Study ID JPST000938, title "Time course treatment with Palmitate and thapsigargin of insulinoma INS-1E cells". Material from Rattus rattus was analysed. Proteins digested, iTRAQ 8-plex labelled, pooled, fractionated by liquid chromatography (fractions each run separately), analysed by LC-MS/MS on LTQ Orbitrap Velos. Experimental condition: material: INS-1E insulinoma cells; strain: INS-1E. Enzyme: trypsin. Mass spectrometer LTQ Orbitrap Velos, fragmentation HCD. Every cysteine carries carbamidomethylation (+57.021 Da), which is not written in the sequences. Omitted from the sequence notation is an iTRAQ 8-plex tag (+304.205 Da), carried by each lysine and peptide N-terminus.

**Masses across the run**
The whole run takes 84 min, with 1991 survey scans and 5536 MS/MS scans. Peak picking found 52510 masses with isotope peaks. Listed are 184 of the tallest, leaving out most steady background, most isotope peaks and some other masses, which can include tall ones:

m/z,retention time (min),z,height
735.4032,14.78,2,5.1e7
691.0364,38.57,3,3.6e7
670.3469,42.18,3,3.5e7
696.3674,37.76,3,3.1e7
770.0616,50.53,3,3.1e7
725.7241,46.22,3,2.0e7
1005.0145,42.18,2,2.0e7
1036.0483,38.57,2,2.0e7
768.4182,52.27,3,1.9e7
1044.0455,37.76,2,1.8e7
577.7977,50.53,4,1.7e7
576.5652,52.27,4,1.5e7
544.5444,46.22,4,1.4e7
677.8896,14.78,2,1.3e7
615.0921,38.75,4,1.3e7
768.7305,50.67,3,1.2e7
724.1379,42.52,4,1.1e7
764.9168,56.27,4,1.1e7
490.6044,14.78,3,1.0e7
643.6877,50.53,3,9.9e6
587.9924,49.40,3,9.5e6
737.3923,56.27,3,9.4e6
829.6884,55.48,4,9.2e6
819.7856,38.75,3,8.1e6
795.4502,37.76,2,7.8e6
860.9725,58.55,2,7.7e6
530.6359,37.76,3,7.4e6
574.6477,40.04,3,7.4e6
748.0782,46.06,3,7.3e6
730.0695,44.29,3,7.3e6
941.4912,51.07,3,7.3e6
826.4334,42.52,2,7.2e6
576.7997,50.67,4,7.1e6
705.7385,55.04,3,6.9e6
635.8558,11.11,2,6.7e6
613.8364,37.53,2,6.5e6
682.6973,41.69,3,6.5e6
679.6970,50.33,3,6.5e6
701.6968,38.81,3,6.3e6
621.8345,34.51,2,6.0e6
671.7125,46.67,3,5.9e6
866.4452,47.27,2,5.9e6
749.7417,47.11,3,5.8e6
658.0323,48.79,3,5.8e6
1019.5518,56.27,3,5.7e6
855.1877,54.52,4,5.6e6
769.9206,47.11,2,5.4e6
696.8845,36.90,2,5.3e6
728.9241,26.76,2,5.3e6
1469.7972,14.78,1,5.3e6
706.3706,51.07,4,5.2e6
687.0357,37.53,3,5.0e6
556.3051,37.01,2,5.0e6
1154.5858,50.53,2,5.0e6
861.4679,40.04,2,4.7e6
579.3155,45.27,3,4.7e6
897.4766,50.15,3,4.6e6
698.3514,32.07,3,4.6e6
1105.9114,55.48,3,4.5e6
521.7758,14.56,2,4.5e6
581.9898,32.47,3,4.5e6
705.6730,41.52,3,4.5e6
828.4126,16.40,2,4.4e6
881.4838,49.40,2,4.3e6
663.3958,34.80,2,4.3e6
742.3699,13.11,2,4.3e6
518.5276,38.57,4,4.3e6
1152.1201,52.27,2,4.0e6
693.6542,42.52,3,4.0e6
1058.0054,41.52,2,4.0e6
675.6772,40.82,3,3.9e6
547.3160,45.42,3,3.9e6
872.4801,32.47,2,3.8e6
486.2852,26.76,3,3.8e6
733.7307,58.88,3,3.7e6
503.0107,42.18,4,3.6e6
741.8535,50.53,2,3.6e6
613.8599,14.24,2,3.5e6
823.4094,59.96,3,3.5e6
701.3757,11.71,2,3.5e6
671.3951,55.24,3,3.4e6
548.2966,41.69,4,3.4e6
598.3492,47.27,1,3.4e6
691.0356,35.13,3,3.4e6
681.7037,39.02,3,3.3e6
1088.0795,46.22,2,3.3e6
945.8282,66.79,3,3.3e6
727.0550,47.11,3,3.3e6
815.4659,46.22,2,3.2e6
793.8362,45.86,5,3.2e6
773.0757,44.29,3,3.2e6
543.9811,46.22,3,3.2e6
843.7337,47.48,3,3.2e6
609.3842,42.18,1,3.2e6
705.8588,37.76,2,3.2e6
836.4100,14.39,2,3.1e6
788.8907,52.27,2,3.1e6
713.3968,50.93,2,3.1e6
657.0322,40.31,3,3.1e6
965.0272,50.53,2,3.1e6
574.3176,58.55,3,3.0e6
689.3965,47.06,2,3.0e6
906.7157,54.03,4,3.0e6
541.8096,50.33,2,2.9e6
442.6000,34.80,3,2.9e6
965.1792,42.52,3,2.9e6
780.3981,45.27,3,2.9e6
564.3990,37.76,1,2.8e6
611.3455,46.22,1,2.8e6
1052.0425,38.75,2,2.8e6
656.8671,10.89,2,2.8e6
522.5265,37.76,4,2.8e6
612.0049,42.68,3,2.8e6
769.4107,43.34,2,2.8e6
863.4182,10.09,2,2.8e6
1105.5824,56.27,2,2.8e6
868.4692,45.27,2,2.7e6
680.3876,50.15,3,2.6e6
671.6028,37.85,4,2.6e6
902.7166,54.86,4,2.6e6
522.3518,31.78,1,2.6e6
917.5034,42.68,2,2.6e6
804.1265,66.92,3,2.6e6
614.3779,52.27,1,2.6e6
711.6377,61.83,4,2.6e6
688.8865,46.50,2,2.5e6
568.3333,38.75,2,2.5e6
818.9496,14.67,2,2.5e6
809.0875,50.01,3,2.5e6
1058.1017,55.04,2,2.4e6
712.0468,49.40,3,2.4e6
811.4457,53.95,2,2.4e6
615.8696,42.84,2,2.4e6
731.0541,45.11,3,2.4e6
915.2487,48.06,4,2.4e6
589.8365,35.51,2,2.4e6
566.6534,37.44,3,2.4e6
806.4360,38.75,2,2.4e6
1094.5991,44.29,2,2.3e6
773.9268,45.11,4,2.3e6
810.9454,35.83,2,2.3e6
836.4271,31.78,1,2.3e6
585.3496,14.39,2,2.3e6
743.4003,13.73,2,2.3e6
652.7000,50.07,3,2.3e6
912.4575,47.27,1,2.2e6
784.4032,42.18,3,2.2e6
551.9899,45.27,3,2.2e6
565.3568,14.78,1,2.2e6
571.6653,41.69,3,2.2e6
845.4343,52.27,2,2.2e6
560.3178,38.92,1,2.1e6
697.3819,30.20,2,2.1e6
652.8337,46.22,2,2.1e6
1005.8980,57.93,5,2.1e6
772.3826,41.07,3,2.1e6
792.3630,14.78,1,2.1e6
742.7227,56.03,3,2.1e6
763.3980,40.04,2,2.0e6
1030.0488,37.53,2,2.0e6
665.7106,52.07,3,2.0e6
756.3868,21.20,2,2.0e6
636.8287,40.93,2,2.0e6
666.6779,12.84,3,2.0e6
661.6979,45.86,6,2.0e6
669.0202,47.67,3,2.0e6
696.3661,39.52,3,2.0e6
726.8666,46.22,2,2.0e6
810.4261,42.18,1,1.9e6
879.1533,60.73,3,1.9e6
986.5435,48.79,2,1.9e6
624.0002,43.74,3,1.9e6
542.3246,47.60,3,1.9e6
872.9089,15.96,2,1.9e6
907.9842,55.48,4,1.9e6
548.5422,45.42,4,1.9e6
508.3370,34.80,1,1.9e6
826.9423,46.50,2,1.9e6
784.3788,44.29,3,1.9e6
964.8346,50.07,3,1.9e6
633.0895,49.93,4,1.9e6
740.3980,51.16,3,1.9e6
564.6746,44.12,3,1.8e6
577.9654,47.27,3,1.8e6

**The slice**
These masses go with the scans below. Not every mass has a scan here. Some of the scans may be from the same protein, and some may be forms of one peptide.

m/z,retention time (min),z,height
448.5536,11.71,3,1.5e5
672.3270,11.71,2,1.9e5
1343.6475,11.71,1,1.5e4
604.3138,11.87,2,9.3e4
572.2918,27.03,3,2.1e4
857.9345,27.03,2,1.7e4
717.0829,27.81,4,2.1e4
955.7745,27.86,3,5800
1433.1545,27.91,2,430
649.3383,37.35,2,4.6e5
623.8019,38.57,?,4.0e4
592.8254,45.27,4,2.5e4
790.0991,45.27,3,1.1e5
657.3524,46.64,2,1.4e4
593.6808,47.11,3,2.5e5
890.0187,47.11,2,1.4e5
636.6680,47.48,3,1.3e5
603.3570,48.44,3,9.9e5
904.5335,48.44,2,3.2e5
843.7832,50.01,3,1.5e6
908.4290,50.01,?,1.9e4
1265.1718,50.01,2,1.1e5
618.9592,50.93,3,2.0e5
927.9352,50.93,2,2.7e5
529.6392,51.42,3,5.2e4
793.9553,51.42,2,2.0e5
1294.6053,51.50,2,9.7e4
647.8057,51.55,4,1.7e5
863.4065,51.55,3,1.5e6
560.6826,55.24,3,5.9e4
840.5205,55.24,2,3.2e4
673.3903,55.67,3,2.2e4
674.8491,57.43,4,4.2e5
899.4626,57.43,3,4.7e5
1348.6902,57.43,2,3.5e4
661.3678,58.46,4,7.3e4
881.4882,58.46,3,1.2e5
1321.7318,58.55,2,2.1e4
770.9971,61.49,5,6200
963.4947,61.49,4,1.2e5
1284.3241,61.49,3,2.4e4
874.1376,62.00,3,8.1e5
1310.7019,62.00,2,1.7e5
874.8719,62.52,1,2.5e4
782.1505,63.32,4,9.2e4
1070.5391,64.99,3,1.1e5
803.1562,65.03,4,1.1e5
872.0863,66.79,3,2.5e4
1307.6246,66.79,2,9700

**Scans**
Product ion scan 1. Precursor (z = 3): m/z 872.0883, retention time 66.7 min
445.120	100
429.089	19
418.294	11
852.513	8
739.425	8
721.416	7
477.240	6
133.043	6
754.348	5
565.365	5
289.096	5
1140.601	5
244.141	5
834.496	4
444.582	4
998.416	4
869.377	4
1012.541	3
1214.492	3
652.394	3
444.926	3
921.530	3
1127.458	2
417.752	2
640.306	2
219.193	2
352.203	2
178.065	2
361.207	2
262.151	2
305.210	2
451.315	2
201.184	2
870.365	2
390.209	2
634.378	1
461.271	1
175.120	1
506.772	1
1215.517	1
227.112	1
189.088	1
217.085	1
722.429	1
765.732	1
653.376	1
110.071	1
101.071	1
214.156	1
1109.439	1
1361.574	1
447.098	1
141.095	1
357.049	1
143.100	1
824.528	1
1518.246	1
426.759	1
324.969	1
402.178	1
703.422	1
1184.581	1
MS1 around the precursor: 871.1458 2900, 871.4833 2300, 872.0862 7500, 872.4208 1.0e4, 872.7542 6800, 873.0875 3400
Assigned peaks: 101.071 Q immonium; 133.043 C(cam) immonium; 175.120 y1; 244.141 y2-18; 262.151 y2; 305.210 cleaved tag; 390.209 y3; 402.178 int. LCQ; 418.294 b1; 477.240 y4; 565.365 b2; 640.306 y5; 652.394 b3; 721.416 b4-18; 722.429 b4-18 isotope; 739.425 b4; 754.348 y6; 824.528 a5; 834.496 b5-18; 852.513 b5; 869.377 y7; 998.416 y8; 1012.541 b6; 1109.439 y9-18; 1127.458 y9; 1140.601 b7; 1214.492 y10
Top hit: IFSSLCQIFSEEDNYSQSR - 99%
Source protein: RAB2, member RAS oncogene family-like (Ralgdsl2, A0ABZ3NN63, Rattus norvegicus)

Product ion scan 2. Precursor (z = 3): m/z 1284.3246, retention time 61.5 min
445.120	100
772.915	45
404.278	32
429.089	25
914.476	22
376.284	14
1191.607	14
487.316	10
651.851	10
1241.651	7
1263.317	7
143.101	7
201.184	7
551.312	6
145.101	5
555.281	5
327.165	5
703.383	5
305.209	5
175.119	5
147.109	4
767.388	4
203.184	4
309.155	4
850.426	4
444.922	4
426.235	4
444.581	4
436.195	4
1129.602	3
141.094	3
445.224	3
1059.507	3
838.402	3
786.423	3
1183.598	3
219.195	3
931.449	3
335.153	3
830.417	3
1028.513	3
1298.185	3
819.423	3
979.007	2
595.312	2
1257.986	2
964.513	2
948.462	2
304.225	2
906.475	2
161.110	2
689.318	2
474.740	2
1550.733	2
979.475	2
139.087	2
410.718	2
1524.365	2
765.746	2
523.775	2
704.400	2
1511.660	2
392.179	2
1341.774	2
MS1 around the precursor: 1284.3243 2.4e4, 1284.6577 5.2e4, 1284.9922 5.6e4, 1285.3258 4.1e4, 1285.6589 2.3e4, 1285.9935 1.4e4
Assigned peaks: 175.119 y1; 305.209 cleaved tag; 309.155 int. PTQ-18; 327.165 int. PTQ; 335.153 y2; 376.284 a1; 404.278 b1; 426.235 int. VPTQ; 436.195 y3; 474.740 y7(2+); 487.316 b2-64; 551.312 b2; 555.281 int. PTQVE; 595.312 y9(2+); 651.851 y10(2+); 689.318 y5-17; 703.383 b4-64; 767.388 b4; 772.915 y12(2+); 819.423 y6; 830.417 y13(2+); 850.426 b5-64; 914.476 y15(2+); 931.449 y7-17; 948.462 y7; 979.007 y16(2+); 1028.513 y17(2+); 1059.507 y8-17; 1191.607 y20(2+)
Top hit: VM[Oxidation]SEM[Oxidation]LTELVPTQVEPADLELLQELNRTCR - 99%
Source protein: Target of myb1 homolog (Chicken), isoform CRA_a (Tom1, A6JY95, Rattus norvegicus)

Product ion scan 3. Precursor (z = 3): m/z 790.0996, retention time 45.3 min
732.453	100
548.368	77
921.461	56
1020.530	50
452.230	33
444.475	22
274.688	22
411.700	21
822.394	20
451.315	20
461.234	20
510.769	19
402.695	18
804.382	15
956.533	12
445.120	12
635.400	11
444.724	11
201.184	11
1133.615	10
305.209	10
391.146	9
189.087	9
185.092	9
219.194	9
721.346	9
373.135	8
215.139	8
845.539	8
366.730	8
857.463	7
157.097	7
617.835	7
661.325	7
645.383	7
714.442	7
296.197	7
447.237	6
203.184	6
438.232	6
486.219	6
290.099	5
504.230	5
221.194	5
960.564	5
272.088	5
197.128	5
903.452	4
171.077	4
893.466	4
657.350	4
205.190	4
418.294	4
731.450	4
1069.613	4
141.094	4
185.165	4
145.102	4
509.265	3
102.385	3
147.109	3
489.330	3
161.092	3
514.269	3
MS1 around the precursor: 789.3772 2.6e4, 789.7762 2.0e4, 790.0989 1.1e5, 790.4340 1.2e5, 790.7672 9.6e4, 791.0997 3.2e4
Assigned peaks: 157.097 int. PS-28; 161.092 int. TS-28; 171.077 int. TS-18; 185.092 int. PS; 189.087 int. TS; 197.128 int. IT-18; 215.139 int. IT; 272.088 int. SSD-18; 274.688 y2(2+); 290.099 int. SSD; 305.209 cleaved tag; 366.730 y4(2+); 391.146 int. TSSD; 451.315 y1; 509.265 b2; 548.368 y2; 635.400 y3; 657.350 b4-64; 714.442 y4-18; 721.346 b4; 732.453 y4; 804.382 b5-18; 822.394 b5; 845.539 y5; 857.463 b6-64; 893.466 a6; 903.452 b6-18; 921.461 b6; 956.533 b7-64; 960.564 y6; 1020.530 b7; 1069.613 b8-64; 1133.615 b8
Top hit: M[Oxidation]GPDTVVITSSDLPSPK - 99%
Source protein: Pyridoxal kinase (Pdxk, O35331, Rattus norvegicus)

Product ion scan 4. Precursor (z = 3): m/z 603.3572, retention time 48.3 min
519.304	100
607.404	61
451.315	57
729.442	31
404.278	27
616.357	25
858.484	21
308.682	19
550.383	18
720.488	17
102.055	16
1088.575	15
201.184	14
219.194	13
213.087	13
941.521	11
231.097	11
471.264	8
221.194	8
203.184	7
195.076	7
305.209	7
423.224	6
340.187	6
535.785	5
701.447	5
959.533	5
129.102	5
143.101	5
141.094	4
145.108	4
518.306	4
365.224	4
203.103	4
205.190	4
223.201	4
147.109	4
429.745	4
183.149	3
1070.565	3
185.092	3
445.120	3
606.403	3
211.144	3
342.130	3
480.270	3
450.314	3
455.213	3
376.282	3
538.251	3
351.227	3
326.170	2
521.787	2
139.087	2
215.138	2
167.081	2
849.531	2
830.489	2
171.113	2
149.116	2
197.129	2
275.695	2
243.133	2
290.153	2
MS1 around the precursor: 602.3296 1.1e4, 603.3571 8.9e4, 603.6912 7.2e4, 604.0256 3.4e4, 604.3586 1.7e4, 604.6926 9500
Assigned peaks: 102.055 E immonium; 171.113 int. IG; 183.149 int. PL-28; 185.092 int. DP-28; 203.103 int. ET-28; 211.144 int. PL; 213.087 int. DP; 215.138 int. LE-28; 231.097 int. ET; 243.133 int. LE; 275.695 y2(2+); 305.209 cleaved tag; 326.170 int. DPL; 340.187 int. PLE; 376.282 a1; 404.278 b1; 451.315 y1; 455.213 int. DPLE; 519.304 b2; 550.383 y2; 607.404 y3; 616.357 b3; 701.447 a4; 720.488 y4; 729.442 b4; 830.489 a5; 849.531 y5; 858.484 b5; 941.521 b6-18; 959.533 b6; 1070.565 b7-18; 1088.575 b7
Top hit: VDPLETEIGVK - 99%
Source protein: Ubiquitin-protein ligase E3A (Ube3a, A0ABK0L068, Rattus norvegicus)

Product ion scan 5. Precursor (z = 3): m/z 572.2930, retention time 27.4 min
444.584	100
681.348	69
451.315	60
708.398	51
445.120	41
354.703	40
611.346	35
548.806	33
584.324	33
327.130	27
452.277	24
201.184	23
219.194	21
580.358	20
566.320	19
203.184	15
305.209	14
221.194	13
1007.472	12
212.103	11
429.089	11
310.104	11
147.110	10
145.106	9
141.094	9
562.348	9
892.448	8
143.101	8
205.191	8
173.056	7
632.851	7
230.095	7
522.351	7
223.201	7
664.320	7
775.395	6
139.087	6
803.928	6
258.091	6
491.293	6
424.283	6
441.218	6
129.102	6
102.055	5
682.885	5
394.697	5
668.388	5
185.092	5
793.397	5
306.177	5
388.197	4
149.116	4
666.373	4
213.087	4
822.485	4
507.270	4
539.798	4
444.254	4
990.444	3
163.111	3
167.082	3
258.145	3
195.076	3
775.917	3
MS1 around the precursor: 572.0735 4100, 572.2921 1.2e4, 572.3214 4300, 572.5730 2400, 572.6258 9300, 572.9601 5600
Assigned peaks: 305.209 cleaved tag; 306.177 y2(2+); 327.130 int. NDP; 354.703 y3(2+); 424.283 a1; 451.315 y1; 452.277 b1; 566.320 b2; 611.346 y2; 664.320 b3-17; 681.348 b3; 708.398 y3; 892.448 b5; 990.444 b6-17; 1007.472 b6
Top hit: FNDPNDPCK - 99%
Source protein: ATP-dependent RNA helicase SUPV3L1, mitochondrial (Supv3l1, Q5EBA1, Rattus norvegicus)

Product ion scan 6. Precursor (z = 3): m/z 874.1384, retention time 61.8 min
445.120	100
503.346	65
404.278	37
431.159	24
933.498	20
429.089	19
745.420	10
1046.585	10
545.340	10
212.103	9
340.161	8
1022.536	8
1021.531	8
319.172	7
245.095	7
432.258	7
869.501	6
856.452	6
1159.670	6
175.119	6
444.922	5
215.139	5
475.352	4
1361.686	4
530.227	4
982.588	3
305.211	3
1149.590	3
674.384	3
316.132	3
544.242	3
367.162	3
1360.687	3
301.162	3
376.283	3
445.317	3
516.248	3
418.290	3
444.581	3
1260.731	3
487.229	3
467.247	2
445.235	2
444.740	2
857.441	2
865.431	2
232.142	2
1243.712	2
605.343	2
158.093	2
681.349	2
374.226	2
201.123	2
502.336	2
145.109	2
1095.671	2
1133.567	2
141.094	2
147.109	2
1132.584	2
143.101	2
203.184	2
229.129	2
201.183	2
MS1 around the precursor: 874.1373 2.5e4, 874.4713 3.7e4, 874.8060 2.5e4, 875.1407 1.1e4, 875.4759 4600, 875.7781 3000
Assigned peaks: 158.093 y1-17; 175.119 y1; 201.123 int. LS; 212.103 int. PN; 215.139 int. IT; 232.142 y2; 245.095 int. PM[Oxidation]; 301.162 y3-18; 305.211 cleaved tag; 316.132 int. PM[Oxidation]A; 319.172 y3; 340.161 int. PNQ; 376.283 a1; 404.278 b1; 431.159 int. PM[Oxidation]AD; 432.258 y4; 475.352 a2; 487.229 int. PNQF; 503.346 b2; 544.242 int. PM[Oxidation]ADI; 545.340 y5; 674.384 y6; 745.420 y7; 856.452 y8-18; 857.441 y8-17; 869.501 b6-64; 933.498 b6; 982.588 b7-64; 1021.531 y9; 1022.536 y9 isotope; 1046.585 b7; 1095.671 b8-64; 1149.590 y10; 1159.670 b8; 1360.687 y12; 1361.686 y12 isotope
Top hit: VVPM[Oxidation]ADIITPNQFEAELLSGR - 99%
Source protein: Pyridoxal kinase (Pdxk, O35331, Rattus norvegicus)

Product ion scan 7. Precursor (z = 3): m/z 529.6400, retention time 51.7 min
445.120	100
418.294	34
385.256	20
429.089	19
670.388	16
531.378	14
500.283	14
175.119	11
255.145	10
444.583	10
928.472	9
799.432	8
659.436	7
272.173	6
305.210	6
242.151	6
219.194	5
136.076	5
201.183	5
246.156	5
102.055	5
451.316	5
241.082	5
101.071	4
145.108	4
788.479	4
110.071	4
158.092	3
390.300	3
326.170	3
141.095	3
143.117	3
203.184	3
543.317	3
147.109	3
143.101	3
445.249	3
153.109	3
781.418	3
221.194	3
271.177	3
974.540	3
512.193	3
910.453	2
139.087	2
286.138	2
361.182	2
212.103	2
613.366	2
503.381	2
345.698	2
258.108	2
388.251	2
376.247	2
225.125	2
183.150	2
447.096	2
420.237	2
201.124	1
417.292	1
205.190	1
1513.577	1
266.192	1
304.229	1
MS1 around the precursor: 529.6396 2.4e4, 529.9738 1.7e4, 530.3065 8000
Assigned peaks: 101.071 Q immonium; 102.055 E immonium; 158.092 y1-17; 175.119 y1; 242.151 int. LQ; 255.145 y2-17; 258.108 int. QE; 272.173 y2; 286.138 int. GID; 305.210 cleaved tag; 326.170 int. DLP; 385.256 y3; 390.300 a1; 418.294 b1; 500.283 y4; 503.381 a2; 531.378 b2; 613.366 y5; 659.436 b3; 670.388 y6; 781.418 y7-18; 788.479 b4; 799.432 y7; 910.453 y8-18; 928.472 y8; 974.540 b6
Top hit: ILQEEGIDLPR - 99%
Source protein: Inositol hexakisphosphate and diphosphoinositol-pentakisphosphate kinase 1 (Ppip5k1, P0C644, Rattus norvegicus)

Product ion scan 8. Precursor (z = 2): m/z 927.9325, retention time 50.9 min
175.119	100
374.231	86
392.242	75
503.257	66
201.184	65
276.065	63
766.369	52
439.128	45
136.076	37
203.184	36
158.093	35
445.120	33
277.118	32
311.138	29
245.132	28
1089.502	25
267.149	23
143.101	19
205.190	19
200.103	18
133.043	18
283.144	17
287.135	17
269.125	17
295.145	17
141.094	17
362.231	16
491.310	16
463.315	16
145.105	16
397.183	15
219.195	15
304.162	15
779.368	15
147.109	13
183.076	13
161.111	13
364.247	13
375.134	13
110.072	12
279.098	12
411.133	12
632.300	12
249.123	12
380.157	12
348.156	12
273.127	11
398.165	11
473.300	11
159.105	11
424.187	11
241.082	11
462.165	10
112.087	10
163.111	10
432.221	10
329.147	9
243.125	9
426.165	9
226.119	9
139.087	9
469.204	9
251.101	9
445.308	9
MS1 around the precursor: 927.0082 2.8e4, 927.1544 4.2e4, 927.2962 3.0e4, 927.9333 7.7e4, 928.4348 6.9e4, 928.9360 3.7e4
Assigned peaks: 112.087 R-17 immonium; 133.043 C(cam) immonium; 136.076 Y immonium; 158.093 y1-17; 175.119 y1; 287.135 y2-17; 304.162 y2; 311.138 int. EAQ-18; 329.147 int. EAQ; 348.156 int. FEA; 364.247 a1; 375.134 int. VCD; 392.242 b1; 424.187 int. FFE; 426.165 int. DYF; 432.221 y3; 439.128 int. CDY; 463.315 a2; 473.300 b2-18; 491.310 b2; 503.257 y4; 632.300 y5; 766.369 b4; 779.368 y6; 1089.502 y8
Top hit: SVCDYFFEAQER - 99%
Source protein: AP-3 complex subunit mu-2 (Ap3m2, P53678, Rattus norvegicus)

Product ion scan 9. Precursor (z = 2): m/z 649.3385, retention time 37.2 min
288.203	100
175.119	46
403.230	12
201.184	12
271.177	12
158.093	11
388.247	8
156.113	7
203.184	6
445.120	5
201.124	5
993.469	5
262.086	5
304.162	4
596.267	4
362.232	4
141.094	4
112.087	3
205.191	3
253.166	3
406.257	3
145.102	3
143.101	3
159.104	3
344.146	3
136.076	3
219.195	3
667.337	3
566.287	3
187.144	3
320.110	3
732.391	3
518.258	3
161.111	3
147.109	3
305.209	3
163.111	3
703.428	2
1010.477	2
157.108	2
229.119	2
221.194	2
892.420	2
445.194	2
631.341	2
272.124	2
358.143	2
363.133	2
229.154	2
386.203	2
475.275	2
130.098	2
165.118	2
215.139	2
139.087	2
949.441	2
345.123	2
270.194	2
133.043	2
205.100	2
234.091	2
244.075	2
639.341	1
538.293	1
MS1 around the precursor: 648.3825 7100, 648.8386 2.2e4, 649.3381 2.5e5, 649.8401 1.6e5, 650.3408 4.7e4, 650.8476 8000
Assigned peaks: 112.087 R-17 immonium; 133.043 C(cam) immonium; 157.108 y1-18; 158.093 y1-17; 175.119 y1; 187.144 int. TL-28; 201.124 int. LD-28; 215.139 int. TL; 229.119 int. LD; 234.091 int. CT-28; 244.075 int. CT-18; 262.086 int. CT; 270.194 y2-18; 271.177 y2-17; 288.203 y2; 305.209 cleaved tag; 344.146 int. LDD; 386.203 y3-17; 403.230 y3; 406.257 b1; 445.194 int. TLDD; 518.258 y4; 538.293 a2; 566.287 b2; 631.341 y5; 639.341 a3; 667.337 b3; 732.391 y6; 892.420 y7; 1010.477 b6
Top hit: TCTLDDLR - 99%
Source protein: Vacuolar protein sorting 13 homolog C (Vps13c, A0A8I5ZMR7, Rattus norvegicus)

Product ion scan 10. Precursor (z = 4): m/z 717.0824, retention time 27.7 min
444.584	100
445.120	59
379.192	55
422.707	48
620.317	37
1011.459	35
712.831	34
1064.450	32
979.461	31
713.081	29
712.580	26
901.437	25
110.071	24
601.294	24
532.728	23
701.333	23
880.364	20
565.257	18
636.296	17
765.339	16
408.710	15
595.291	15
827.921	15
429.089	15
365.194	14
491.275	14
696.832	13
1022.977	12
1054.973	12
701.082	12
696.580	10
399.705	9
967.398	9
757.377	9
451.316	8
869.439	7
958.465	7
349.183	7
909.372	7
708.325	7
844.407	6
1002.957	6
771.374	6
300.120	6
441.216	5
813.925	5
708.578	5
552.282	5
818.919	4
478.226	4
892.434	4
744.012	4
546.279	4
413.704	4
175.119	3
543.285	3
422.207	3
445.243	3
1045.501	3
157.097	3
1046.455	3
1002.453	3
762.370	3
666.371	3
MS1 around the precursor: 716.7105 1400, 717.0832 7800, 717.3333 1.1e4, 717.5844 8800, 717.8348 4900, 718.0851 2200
Assigned peaks: 110.071 H immonium; 175.119 y1; 300.120 int. PSD; 349.183 y3; 379.192 b4(2+); 413.704 b5-18(2+); 422.707 b5(2+); 478.226 y4; 491.275 b2; 532.728 y10(2+); 552.282 b12(3+); 565.257 y5; 601.294 b13(3+); 620.317 b3; 636.296 y6; 701.082 prec-64(4+); 701.333 prec-64(4+) isotope; 712.580 prec-18(4+); 712.831 prec-17(4+); 713.081 prec-17(4+) isotope; 744.012 b17(3+); 757.377 b4; 762.370 b11-18(2+); 765.339 y7; 771.374 b11(2+); 818.919 b12-18(2+); 827.921 b12(2+); 844.407 b5; 880.364 y8; 892.434 b13-18(2+); 901.437 b13(2+); 967.398 y9; 979.461 y18-64(2+); 1002.453 y18-18(2+); 1002.957 y18-18(2+) isotope; 1011.459 y18(2+); 1022.977 y19-64(2+); 1054.973 y19(2+); 1064.450 y10
Top hit: GEEHSPLERDSLM[Oxidation]PSDEASESSR - 99%
Source protein: Voltage-dependent L-type calcium channel subunit beta-3 (Cacnb3, P54287, Rattus norvegicus)

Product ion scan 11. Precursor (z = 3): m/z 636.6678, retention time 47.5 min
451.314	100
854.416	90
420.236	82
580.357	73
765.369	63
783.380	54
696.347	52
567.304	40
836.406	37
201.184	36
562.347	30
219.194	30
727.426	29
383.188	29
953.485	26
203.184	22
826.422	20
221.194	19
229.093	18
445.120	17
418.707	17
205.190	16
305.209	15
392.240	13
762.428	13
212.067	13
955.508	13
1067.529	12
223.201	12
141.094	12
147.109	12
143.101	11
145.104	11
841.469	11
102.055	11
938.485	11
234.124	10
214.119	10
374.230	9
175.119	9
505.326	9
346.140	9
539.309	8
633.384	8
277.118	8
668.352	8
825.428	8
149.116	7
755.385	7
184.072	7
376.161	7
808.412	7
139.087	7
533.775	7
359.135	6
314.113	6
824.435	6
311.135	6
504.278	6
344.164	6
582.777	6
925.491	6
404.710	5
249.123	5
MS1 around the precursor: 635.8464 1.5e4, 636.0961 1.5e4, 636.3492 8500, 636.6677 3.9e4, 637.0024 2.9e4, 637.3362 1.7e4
Assigned peaks: 102.055 E immonium; 214.119 int. VN; 229.093 int. NN; 249.123 int. FE-28; 277.118 int. FE; 305.209 cleaved tag; 376.161 int. NNF; 392.240 a1; 420.236 b1; 451.314 y1; 539.309 a2; 562.347 y2-18; 567.304 b2; 580.357 y2; 668.352 a3; 696.347 b3; 727.426 y3; 755.385 a4; 765.369 b4-18; 783.380 b4; 824.435 y4-17; 826.422 a5; 836.406 b5-18; 841.469 y4; 854.416 b5; 925.491 a6; 938.485 y5-17; 953.485 b6; 955.508 y5; 1067.529 b7
Top hit: DFESAVNNFEK - 99%
Source protein: Outer dynein arm-docking complex subunit 4 (Odad4, A6HJ41, Rattus norvegicus)

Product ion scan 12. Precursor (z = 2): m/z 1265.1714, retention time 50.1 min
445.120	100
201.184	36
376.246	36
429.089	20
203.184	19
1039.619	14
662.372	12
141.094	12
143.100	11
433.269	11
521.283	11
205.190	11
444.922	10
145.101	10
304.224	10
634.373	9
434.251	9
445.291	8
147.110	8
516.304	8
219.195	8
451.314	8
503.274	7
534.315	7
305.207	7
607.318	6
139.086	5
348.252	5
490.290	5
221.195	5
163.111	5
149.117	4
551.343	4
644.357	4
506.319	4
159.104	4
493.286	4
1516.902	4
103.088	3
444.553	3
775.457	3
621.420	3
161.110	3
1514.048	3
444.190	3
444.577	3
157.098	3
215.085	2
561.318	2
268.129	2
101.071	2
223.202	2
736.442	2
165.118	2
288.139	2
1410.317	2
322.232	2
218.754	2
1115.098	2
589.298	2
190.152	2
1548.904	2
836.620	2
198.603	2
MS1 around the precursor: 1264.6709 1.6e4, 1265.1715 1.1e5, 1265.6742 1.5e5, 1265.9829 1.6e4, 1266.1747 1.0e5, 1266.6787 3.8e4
Assigned peaks: 101.071 Q immonium; 305.207 cleaved tag; 348.252 a1; 376.246 b1; 433.269 b2; 451.314 y1; 506.319 a3; 516.304 b3-18; 534.315 b3; 621.420 y3; 634.373 a4; 644.357 b4-18; 662.372 b4; 736.442 y4; 775.457 b5; 1039.619 y6
Top hit: AGTQIENIDEDFRDGLK - 99%
Source protein: Alpha-actinin-4 (Actn4, Q9QXQ0, Rattus norvegicus)

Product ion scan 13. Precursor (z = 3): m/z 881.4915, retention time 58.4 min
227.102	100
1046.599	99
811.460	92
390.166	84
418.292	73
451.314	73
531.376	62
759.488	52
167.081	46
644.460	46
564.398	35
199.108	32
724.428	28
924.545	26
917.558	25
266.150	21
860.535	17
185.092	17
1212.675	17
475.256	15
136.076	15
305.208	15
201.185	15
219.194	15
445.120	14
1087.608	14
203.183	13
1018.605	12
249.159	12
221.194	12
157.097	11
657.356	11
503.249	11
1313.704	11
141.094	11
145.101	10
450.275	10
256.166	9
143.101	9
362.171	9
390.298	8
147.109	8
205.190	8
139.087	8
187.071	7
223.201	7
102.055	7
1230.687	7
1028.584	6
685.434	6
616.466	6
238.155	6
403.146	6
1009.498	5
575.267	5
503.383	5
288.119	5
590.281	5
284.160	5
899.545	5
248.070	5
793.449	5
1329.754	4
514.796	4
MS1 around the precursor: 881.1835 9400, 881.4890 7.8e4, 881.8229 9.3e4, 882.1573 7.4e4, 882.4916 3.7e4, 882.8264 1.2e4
Assigned peaks: 102.055 E immonium; 136.076 Y immonium; 157.097 int. PS-28; 167.081 int. PS-18; 185.092 int. PS; 187.071 int. GE; 199.108 int. EP-28; 227.102 int. EP; 248.070 int. SC; 266.150 int. PSV-18; 284.160 int. PSV; 288.119 int. TGE; 305.208 cleaved tag; 390.166 int. PEY; 390.298 a1; 403.146 int. DTGE; 418.292 b1; 451.314 y1; 503.249 int. PEYI; 503.383 a2; 531.376 b2; 564.398 y2; 590.281 int. PEYIS; 616.466 a3; 644.460 b3; 657.356 y8(2+); 724.428 y3; 759.488 b4; 793.449 y4-18; 811.460 y4; 860.535 b5; 899.545 b6-18; 917.558 b6; 924.545 y5; 1018.605 a7; 1028.584 b7-18; 1046.599 b7; 1087.608 y6; 1212.675 b9-18; 1230.687 b9; 1313.704 y8; 1329.754 b10
Top hit: ILIDTGEPSVPEYISCLK - 99%
Source protein: Endoribonuclease LACTB2 (Lactb2, Q561R9, Rattus norvegicus)

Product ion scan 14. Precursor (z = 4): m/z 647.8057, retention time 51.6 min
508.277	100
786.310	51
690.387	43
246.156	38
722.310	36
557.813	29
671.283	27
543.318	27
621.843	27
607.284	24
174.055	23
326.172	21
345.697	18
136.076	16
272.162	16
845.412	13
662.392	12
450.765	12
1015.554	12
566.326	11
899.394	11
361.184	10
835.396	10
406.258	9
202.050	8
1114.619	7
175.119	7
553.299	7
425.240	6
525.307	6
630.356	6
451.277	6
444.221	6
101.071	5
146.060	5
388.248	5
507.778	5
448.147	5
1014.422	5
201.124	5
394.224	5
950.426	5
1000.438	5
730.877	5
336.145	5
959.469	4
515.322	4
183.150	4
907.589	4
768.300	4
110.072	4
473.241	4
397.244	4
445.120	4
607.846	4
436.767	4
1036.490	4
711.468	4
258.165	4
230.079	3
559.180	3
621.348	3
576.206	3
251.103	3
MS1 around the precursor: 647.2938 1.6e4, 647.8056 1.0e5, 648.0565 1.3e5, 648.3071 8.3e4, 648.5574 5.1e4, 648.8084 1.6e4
Assigned peaks: 101.071 Q immonium; 110.072 H immonium; 136.076 Y immonium; 175.119 y1; 230.079 int. ND; 246.156 y2; 272.162 b2(2+); 326.172 int. PLD; 336.145 y5(2+); 345.697 b3(2+); 361.184 y3; 394.224 b4(2+); 406.258 b1; 425.240 int. PLDV; 444.221 y4-64; 448.147 int. W[Dioxidation]ND; 450.765 b5(2+); 473.241 int. FPLD; 508.277 b6(2+); 515.322 a2; 525.307 b2-18; 543.318 b2; 553.299 int. PLDVQ; 557.813 b7(2+); 576.206 int. QW[Dioxidation]ND; 607.284 y5-64; 621.843 b8(2+); 662.392 a3; 671.283 y5; 690.387 b3; 722.310 y6-64; 730.877 b9(2+); 768.300 y6-18; 786.310 y6; 835.396 y7-64; 845.412 b11(2+); 899.394 y7; 950.426 y8-64; 959.469 b13(2+); 1014.422 y8; 1015.554 b6; 1114.619 b7
Top hit: THFPLDVQW[Dioxidation]NDLDYM[Oxidation]DAR - 90%
Source protein: Lysosomal alpha-glucosidase (Gaa, Q6P7A9, Rattus norvegicus)

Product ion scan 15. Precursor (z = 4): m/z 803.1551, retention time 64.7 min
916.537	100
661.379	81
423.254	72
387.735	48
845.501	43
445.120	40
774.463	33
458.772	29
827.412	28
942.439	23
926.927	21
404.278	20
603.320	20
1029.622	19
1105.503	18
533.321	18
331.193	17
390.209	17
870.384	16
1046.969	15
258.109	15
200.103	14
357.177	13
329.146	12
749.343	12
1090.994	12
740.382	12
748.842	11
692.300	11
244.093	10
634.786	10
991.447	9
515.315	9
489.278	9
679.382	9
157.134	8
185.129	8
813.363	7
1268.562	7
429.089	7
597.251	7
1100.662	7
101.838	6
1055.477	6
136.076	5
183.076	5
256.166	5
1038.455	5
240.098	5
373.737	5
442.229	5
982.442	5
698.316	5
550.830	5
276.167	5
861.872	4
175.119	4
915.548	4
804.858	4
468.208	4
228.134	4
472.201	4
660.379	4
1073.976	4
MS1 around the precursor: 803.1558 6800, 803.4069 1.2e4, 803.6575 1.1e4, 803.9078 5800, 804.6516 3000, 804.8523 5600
Assigned peaks: 136.076 Y immonium; 157.134 int. IA-28; 175.119 y1; 185.129 int. IA; 200.103 int. AQ; 228.134 int. LN; 240.098 int. EQ-18; 244.093 int. NE; 256.166 int. IAA; 258.109 int. EQ; 276.167 y2; 329.146 int. AQE; 357.177 int. ELN; 390.209 y3; 404.278 b1; 442.229 int. EQIA; 472.201 int. NELD; 489.278 y4; 515.315 b2-18; 533.321 b2; 603.320 y5; 634.786 y10(2+); 661.379 b3; 692.300 y11(2+); 740.382 y6; 748.842 y12(2+); 749.343 y12(2+) isotope; 774.463 b4; 813.363 y13(2+); 827.412 y7; 845.501 b5; 861.872 y14-17(2+); 870.384 y14(2+); 916.537 b6; 926.927 y15(2+); 942.439 y8; 982.442 y16-18(2+); 991.447 y16(2+); 1029.622 b7; 1046.969 y17-17(2+); 1055.477 y17(2+); 1090.994 y18(2+); 1100.662 b8; 1105.503 y9; 1268.562 y10
Top hit: VEQIAAIAQELNELDYYDSHNVNTR - 99%
Source protein: Alpha-actinin-4 (Actn4, Q9QXQ0, Rattus norvegicus)

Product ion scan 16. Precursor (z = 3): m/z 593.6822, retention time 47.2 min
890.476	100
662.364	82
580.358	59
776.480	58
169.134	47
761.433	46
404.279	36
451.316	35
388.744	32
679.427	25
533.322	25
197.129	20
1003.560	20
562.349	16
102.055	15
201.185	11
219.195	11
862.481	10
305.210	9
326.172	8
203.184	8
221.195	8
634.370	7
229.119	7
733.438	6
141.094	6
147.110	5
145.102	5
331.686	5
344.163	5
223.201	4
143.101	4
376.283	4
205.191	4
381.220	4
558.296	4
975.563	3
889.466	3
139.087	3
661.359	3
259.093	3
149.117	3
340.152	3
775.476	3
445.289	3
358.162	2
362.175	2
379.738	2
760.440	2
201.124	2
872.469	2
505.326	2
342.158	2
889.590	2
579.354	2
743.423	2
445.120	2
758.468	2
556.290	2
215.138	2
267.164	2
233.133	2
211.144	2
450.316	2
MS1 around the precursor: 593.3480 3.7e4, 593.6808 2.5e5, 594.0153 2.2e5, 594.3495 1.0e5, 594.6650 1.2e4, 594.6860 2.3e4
Assigned peaks: 102.055 E immonium; 169.134 int. PV-28; 197.129 int. PV; 201.124 int. EV-28; 211.144 int. LP; 229.119 int. EV; 259.093 int. EE; 305.210 cleaved tag; 326.172 int. PVE; 340.152 int. EEV-18; 358.162 int. EEV; 376.283 a1; 379.738 y4-18(2+); 388.744 y4(2+); 404.279 b1; 445.289 y5(2+); 451.316 y1; 505.326 a2; 533.322 b2; 562.349 y2-18; 580.358 y2; 634.370 a3; 662.364 b3; 679.427 y3; 733.438 a4; 743.423 b4-18; 758.468 y4-18; 761.433 b4; 776.480 y4; 862.481 a5; 872.469 b5-18; 890.476 b5; 975.563 a6; 1003.560 b6
Top hit: VEEVELPVEK - 99%
Source protein: Protein arginine N-methyltransferase 1 (Prmt1, Q63009, Rattus norvegicus)

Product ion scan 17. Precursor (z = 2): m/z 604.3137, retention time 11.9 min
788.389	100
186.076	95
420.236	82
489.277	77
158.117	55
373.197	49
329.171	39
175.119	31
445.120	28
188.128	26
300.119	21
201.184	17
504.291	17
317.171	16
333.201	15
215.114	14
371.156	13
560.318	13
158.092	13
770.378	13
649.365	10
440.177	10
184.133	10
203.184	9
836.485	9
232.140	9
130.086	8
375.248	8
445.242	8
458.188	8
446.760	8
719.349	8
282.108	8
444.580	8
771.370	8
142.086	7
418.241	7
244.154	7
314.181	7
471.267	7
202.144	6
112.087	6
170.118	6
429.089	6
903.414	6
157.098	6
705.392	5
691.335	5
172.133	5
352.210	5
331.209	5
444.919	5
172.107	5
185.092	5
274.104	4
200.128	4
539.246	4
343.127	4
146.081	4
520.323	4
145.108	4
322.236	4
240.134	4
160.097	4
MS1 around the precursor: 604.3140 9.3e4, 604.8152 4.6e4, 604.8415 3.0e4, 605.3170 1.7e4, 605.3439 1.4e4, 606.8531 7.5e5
Assigned peaks: 112.087 R-17 immonium; 158.092 y1-17; 175.119 y1; 215.114 y2-17; 232.140 y2; 274.104 int. SDA; 282.108 int. PSD-18; 300.119 int. PSD; 314.181 y3-17; 331.209 y3; 371.156 int. PSDA; 418.241 y4; 420.236 b1; 458.188 int. PSDAS; 471.267 y5-18; 489.277 y5; 691.335 y7; 719.349 b4; 770.378 y8-18; 771.370 y8-18 isotope; 788.389 y8
Top hit: DPSDASVGR - 99%
Source protein: Secretogranin-1 (Chgb, O35314, Rattus norvegicus)

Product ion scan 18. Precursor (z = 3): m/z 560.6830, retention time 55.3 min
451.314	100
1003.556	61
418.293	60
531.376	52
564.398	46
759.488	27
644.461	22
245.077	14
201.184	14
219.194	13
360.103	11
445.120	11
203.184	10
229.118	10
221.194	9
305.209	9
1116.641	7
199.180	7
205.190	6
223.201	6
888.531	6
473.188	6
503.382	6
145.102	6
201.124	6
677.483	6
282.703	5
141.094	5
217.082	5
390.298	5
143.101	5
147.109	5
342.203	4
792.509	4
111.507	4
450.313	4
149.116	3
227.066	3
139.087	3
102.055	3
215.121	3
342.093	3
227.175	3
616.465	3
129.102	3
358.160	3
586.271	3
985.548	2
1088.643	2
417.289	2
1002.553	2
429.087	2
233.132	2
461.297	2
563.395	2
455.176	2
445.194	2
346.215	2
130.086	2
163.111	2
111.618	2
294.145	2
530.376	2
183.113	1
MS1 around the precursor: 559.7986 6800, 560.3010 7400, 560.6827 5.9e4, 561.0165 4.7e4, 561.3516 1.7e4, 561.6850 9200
Assigned peaks: 102.055 E immonium; 199.180 int. LL-28; 201.124 int. LD-28; 217.082 int. DE-28; 227.066 int. DE-18; 227.175 int. LL; 229.118 int. LD; 245.077 int. DE; 282.703 y2(2+); 305.209 cleaved tag; 342.093 int. DED-18; 342.203 int. LLD; 358.160 int. LDE; 360.103 int. DED; 390.298 a1; 418.293 b1; 451.314 y1; 473.188 int. LDED; 503.382 a2; 531.376 b2; 564.398 y2; 616.465 a3; 644.461 b3; 677.483 y3; 759.488 b4; 792.509 y4; 888.531 b5; 985.548 b6-18; 1003.556 b6; 1088.643 a7; 1116.641 b7
Top hit: LLLDEDLIK - 99%
Source protein: Outer dynein arm-docking complex subunit 4 (Odad4, A6HJ41, Rattus norvegicus)

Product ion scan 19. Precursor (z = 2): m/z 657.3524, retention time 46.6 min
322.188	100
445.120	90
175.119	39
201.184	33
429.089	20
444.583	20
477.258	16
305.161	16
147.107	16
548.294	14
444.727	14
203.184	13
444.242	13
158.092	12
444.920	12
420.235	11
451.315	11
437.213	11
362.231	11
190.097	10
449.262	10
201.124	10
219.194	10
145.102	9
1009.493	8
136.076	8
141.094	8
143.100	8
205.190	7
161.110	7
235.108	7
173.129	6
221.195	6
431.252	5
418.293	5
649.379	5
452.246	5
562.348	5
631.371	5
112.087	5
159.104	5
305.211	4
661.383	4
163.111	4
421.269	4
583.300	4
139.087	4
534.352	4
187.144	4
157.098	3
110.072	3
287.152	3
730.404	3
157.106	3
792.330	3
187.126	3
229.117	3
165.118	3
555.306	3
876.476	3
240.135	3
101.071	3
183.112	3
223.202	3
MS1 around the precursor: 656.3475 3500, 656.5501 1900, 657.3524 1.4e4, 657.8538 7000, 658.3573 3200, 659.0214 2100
Assigned peaks: 112.087 R-17 immonium; 157.106 y1-18; 158.092 y1-17; 175.119 y1; 305.161 y2-17; 305.211 cleaved tag; 322.188 y2; 362.231 b1; 421.269 a2; 431.252 b2-18; 437.213 y3; 449.262 b2; 534.352 a3; 562.348 b3; 631.371 b4-18; 649.379 b4
Top hit: GSLSLDDFR - 99%
Source protein: Sorting nexin 14 (Snx14, A0A8I6AT69, Rattus norvegicus)

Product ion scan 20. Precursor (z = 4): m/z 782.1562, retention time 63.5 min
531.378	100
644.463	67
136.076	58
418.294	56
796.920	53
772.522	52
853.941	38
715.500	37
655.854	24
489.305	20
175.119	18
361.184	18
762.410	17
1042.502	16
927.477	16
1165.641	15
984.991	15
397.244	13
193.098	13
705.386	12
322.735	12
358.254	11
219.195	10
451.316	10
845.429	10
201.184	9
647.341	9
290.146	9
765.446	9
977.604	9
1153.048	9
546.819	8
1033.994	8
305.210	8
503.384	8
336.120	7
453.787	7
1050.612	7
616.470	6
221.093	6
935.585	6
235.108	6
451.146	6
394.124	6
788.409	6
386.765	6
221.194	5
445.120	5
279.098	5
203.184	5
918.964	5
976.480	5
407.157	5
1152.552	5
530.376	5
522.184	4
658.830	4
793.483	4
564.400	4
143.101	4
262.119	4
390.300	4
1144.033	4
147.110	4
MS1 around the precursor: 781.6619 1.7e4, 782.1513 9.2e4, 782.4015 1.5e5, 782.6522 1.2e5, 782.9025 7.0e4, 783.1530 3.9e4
Assigned peaks: no assignments
Top hit: none found

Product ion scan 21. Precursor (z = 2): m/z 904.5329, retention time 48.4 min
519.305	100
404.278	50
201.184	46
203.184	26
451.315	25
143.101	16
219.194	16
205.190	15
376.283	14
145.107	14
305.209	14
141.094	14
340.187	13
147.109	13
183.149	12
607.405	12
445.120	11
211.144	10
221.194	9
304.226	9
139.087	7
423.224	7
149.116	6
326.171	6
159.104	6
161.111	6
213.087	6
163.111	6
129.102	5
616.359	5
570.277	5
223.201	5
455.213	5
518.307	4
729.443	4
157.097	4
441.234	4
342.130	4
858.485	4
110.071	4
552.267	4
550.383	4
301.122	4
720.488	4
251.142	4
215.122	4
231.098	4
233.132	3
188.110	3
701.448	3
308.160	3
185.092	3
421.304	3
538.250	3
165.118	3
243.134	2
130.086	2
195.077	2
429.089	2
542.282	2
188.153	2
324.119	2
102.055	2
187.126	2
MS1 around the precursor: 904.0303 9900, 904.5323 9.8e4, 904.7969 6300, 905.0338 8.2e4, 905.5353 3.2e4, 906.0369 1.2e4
The same neutral mass as scan 4, at another charge and at about the same time. Shared peaks include scan 4's b2, b3, b4, b5, y1, y2, y3 and y4.
Assigned peaks: 102.055 E immonium; 305.209 cleaved tag; 326.171 int. DPL; 340.187 int. PLE; 376.283 a1; 404.278 b1; 441.234 int. PLET; 451.315 y1; 455.213 int. DPLE; 519.305 b2; 550.383 y2; 570.277 int. PLETE; 607.405 y3; 616.359 b3; 701.448 a4; 720.488 y4; 729.443 b4; 858.485 b5
Top hit: VDPLETEIGVK - 99%
Source protein: Ubiquitin-protein ligase E3A (Ube3a, A0ABK0L068, Rattus norvegicus)

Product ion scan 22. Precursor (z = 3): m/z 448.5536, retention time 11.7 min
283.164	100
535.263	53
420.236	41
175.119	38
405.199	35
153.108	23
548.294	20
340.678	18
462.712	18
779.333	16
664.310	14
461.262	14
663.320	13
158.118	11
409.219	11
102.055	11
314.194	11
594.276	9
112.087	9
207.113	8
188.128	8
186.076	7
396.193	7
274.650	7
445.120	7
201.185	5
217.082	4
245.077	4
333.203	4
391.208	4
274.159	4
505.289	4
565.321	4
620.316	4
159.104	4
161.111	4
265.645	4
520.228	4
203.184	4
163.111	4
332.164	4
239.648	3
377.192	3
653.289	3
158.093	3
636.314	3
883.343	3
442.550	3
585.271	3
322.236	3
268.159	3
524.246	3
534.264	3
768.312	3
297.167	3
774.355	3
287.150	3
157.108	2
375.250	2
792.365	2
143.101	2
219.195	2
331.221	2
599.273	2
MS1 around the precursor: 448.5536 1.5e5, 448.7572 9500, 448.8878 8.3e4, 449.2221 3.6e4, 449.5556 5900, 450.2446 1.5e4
Assigned peaks: 102.055 E immonium; 112.087 R-17 immonium; 157.108 y1-18; 158.093 y1-17; 175.119 y1; 217.082 int. DE-28; 239.648 y3(2+); 245.077 int. DE; 274.159 y4-18(2+); 274.650 y4-17(2+); 283.164 y4(2+); 314.194 y2-17; 331.221 y2; 332.164 y5-17(2+); 340.678 y5(2+); 391.208 int. SFR; 396.193 y6-18(2+); 405.199 y6(2+); 420.236 b1; 442.550 prec-18(3+); 461.262 y3-17; 462.712 y7(2+); 535.263 b2; 548.294 y4-17; 565.321 y4; 585.271 b7(2+); 636.314 a3; 663.320 y5-17; 664.310 b3; 779.333 b4; 792.365 y6-17
Top hit: DDEDSFRR - 99%
Source protein: 5'-3' exoribonuclease (Xrn2, A6K799, Rattus norvegicus)

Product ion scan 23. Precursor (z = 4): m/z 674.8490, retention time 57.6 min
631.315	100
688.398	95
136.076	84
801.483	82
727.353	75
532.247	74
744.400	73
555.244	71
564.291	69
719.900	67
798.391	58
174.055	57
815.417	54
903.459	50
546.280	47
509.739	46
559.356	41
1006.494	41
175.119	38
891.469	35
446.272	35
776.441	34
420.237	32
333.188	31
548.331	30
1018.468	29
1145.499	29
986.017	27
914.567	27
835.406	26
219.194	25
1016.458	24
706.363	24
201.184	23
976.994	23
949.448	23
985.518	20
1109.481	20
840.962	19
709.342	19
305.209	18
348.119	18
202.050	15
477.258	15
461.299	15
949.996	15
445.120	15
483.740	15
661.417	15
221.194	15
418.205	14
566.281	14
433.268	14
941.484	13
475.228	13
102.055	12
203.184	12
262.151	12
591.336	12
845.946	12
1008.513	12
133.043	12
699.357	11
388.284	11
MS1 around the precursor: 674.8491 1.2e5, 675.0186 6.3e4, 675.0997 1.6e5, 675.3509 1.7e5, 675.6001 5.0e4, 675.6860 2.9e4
Assigned peaks: 102.055 E immonium; 136.076 Y immonium; 175.119 y1; 305.209 cleaved tag; 348.119 int. W[Dioxidation]E; 418.205 y3; 420.237 b1; 477.258 b2; 532.247 y4; 546.280 b3-18; 548.331 int. KD; 564.291 b3; 631.315 y5; 661.417 int. IKD; 699.357 a4; 709.342 b4-18; 719.900 y9(2+); 727.353 b4; 744.400 y6; 776.441 y10(2+); 798.391 b5; 840.962 y11(2+); 845.946 b9(2+); 891.469 y7; 903.459 b10(2+); 941.484 y12-17(2+); 949.996 y12(2+); 976.994 b11(2+); 985.518 y13(2+); 986.017 y13(2+) isotope; 1006.494 y8; 1016.458 b6; 1145.499 b7
Top hit: DGSYAW[Dioxidation]EIKDFLVNQDR - 90%
Source protein: LRP chaperone MESD (Mesd, Q5U2R7, Rattus norvegicus)

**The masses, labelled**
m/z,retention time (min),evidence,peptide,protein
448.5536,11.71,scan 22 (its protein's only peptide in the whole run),DDEDSFRR,Xrn2 (rests on one peptide)
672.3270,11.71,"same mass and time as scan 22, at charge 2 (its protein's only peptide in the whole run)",DDEDSFRR,Xrn2 (rests on one peptide)
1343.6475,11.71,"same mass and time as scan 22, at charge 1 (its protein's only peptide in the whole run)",DDEDSFRR,Xrn2 (rests on one peptide)
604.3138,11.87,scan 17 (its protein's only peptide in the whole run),DPSDASVGR,Chgb (rests on one peptide)
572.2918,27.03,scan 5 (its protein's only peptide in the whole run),FNDPNDPCK,Supv3l1 (rests on one peptide)
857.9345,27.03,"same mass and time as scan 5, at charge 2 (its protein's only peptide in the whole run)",FNDPNDPCK,Supv3l1 (rests on one peptide)
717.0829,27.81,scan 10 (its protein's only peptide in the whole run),GEEHSPLERDSLM[Oxidation]PSDEASESSR,Cacnb3 (rests on one peptide)
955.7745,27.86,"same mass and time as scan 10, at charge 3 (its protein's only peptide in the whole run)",GEEHSPLERDSLM[Oxidation]PSDEASESSR,Cacnb3 (rests on one peptide)
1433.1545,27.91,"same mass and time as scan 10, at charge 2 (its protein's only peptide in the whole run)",GEEHSPLERDSLM[Oxidation]PSDEASESSR,Cacnb3 (rests on one peptide)
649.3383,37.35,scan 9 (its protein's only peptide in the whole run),TCTLDDLR,Vps13c (rests on one peptide)
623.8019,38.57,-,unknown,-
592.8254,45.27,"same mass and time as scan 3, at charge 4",M[Oxidation]GPDTVVITSSDLPSPK,Pdxk
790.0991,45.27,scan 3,M[Oxidation]GPDTVVITSSDLPSPK,Pdxk
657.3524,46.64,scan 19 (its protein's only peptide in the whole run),GSLSLDDFR,Snx14 (rests on one peptide)
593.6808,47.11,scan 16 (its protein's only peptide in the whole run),VEEVELPVEK,Prmt1 (rests on one peptide)
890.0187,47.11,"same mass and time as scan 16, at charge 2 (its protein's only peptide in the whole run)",VEEVELPVEK,Prmt1 (rests on one peptide)
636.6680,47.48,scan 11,DFESAVNNFEK,Odad4
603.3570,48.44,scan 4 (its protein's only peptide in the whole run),VDPLETEIGVK,Ube3a (rests on one peptide)
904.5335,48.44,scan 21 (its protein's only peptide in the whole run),VDPLETEIGVK,Ube3a (rests on one peptide)
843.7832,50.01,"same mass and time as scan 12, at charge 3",AGTQIENIDEDFRDGLK,Actn4
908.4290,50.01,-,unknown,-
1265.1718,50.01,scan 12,AGTQIENIDEDFRDGLK,Actn4
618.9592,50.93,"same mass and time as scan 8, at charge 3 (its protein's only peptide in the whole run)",SVCDYFFEAQER,Ap3m2 (rests on one peptide)
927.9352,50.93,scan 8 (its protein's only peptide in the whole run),SVCDYFFEAQER,Ap3m2 (rests on one peptide)
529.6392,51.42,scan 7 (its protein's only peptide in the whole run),ILQEEGIDLPR,Ppip5k1 (rests on one peptide)
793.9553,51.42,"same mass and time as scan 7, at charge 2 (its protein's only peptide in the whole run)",ILQEEGIDLPR,Ppip5k1 (rests on one peptide)
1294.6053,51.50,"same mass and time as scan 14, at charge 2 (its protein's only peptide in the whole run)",THFPLDVQW[Dioxidation]NDLDYM[Oxidation]DAR,Gaa (rests on one peptide)
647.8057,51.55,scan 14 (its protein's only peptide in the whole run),THFPLDVQW[Dioxidation]NDLDYM[Oxidation]DAR,Gaa (rests on one peptide)
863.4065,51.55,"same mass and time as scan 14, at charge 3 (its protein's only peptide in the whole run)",THFPLDVQW[Dioxidation]NDLDYM[Oxidation]DAR,Gaa (rests on one peptide)
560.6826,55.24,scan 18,LLLDEDLIK,Odad4
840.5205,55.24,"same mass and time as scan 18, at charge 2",LLLDEDLIK,Odad4
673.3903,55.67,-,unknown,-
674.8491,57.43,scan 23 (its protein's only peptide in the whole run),DGSYAW[Dioxidation]EIKDFLVNQDR,Mesd (rests on one peptide)
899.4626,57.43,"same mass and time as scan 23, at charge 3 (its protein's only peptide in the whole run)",DGSYAW[Dioxidation]EIKDFLVNQDR,Mesd (rests on one peptide)
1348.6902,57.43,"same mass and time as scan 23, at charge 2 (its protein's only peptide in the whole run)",DGSYAW[Dioxidation]EIKDFLVNQDR,Mesd (rests on one peptide)
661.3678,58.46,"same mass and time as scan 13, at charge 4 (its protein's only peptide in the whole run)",ILIDTGEPSVPEYISCLK,Lactb2 (rests on one peptide)
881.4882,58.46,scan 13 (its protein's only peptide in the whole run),ILIDTGEPSVPEYISCLK,Lactb2 (rests on one peptide)
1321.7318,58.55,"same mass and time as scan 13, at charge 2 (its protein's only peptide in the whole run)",ILIDTGEPSVPEYISCLK,Lactb2 (rests on one peptide)
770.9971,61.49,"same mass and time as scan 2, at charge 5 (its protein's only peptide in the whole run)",VM[Oxidation]SEM[Oxidation]LTELVPTQVEPADLELLQELNRTCR,Tom1 (rests on one peptide)
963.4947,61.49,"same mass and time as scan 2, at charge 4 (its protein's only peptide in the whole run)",VM[Oxidation]SEM[Oxidation]LTELVPTQVEPADLELLQELNRTCR,Tom1 (rests on one peptide)
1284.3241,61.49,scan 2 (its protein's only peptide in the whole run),VM[Oxidation]SEM[Oxidation]LTELVPTQVEPADLELLQELNRTCR,Tom1 (rests on one peptide)
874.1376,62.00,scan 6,VVPM[Oxidation]ADIITPNQFEAELLSGR,Pdxk
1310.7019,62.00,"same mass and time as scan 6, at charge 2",VVPM[Oxidation]ADIITPNQFEAELLSGR,Pdxk
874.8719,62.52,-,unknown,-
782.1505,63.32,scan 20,unknown,-
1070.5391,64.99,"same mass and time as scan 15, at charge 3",VEQIAAIAQELNELDYYDSHNVNTR,Actn4
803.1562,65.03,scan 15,VEQIAAIAQELNELDYYDSHNVNTR,Actn4
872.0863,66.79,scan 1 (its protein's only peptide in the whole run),IFSSLCQIFSEEDNYSQSR,Ralgdsl2 (rests on one peptide)
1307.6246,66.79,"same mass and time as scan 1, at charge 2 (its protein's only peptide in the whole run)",IFSSLCQIFSEEDNYSQSR,Ralgdsl2 (rests on one peptide)

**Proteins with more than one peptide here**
- Scans 3 and 6: 2 peptides of Pyridoxal kinase (Pdxk, O35331, Rattus norvegicus). These scans cover residues 140-160 and 178-194 of its 312 residues.
- Scans 11 and 18: 2 peptides of Outer dynein arm-docking complex subunit 4 (Odad4, A6HJ41, Rattus norvegicus). These scans cover residues 206-214 and 454-464 of its 645 residues.
- Scans 12 and 15: 2 peptides of Alpha-actinin-4 (Actn4, Q9QXQ0, Rattus norvegicus). These scans cover residues 67-83 and 470-494 of its 911 residues.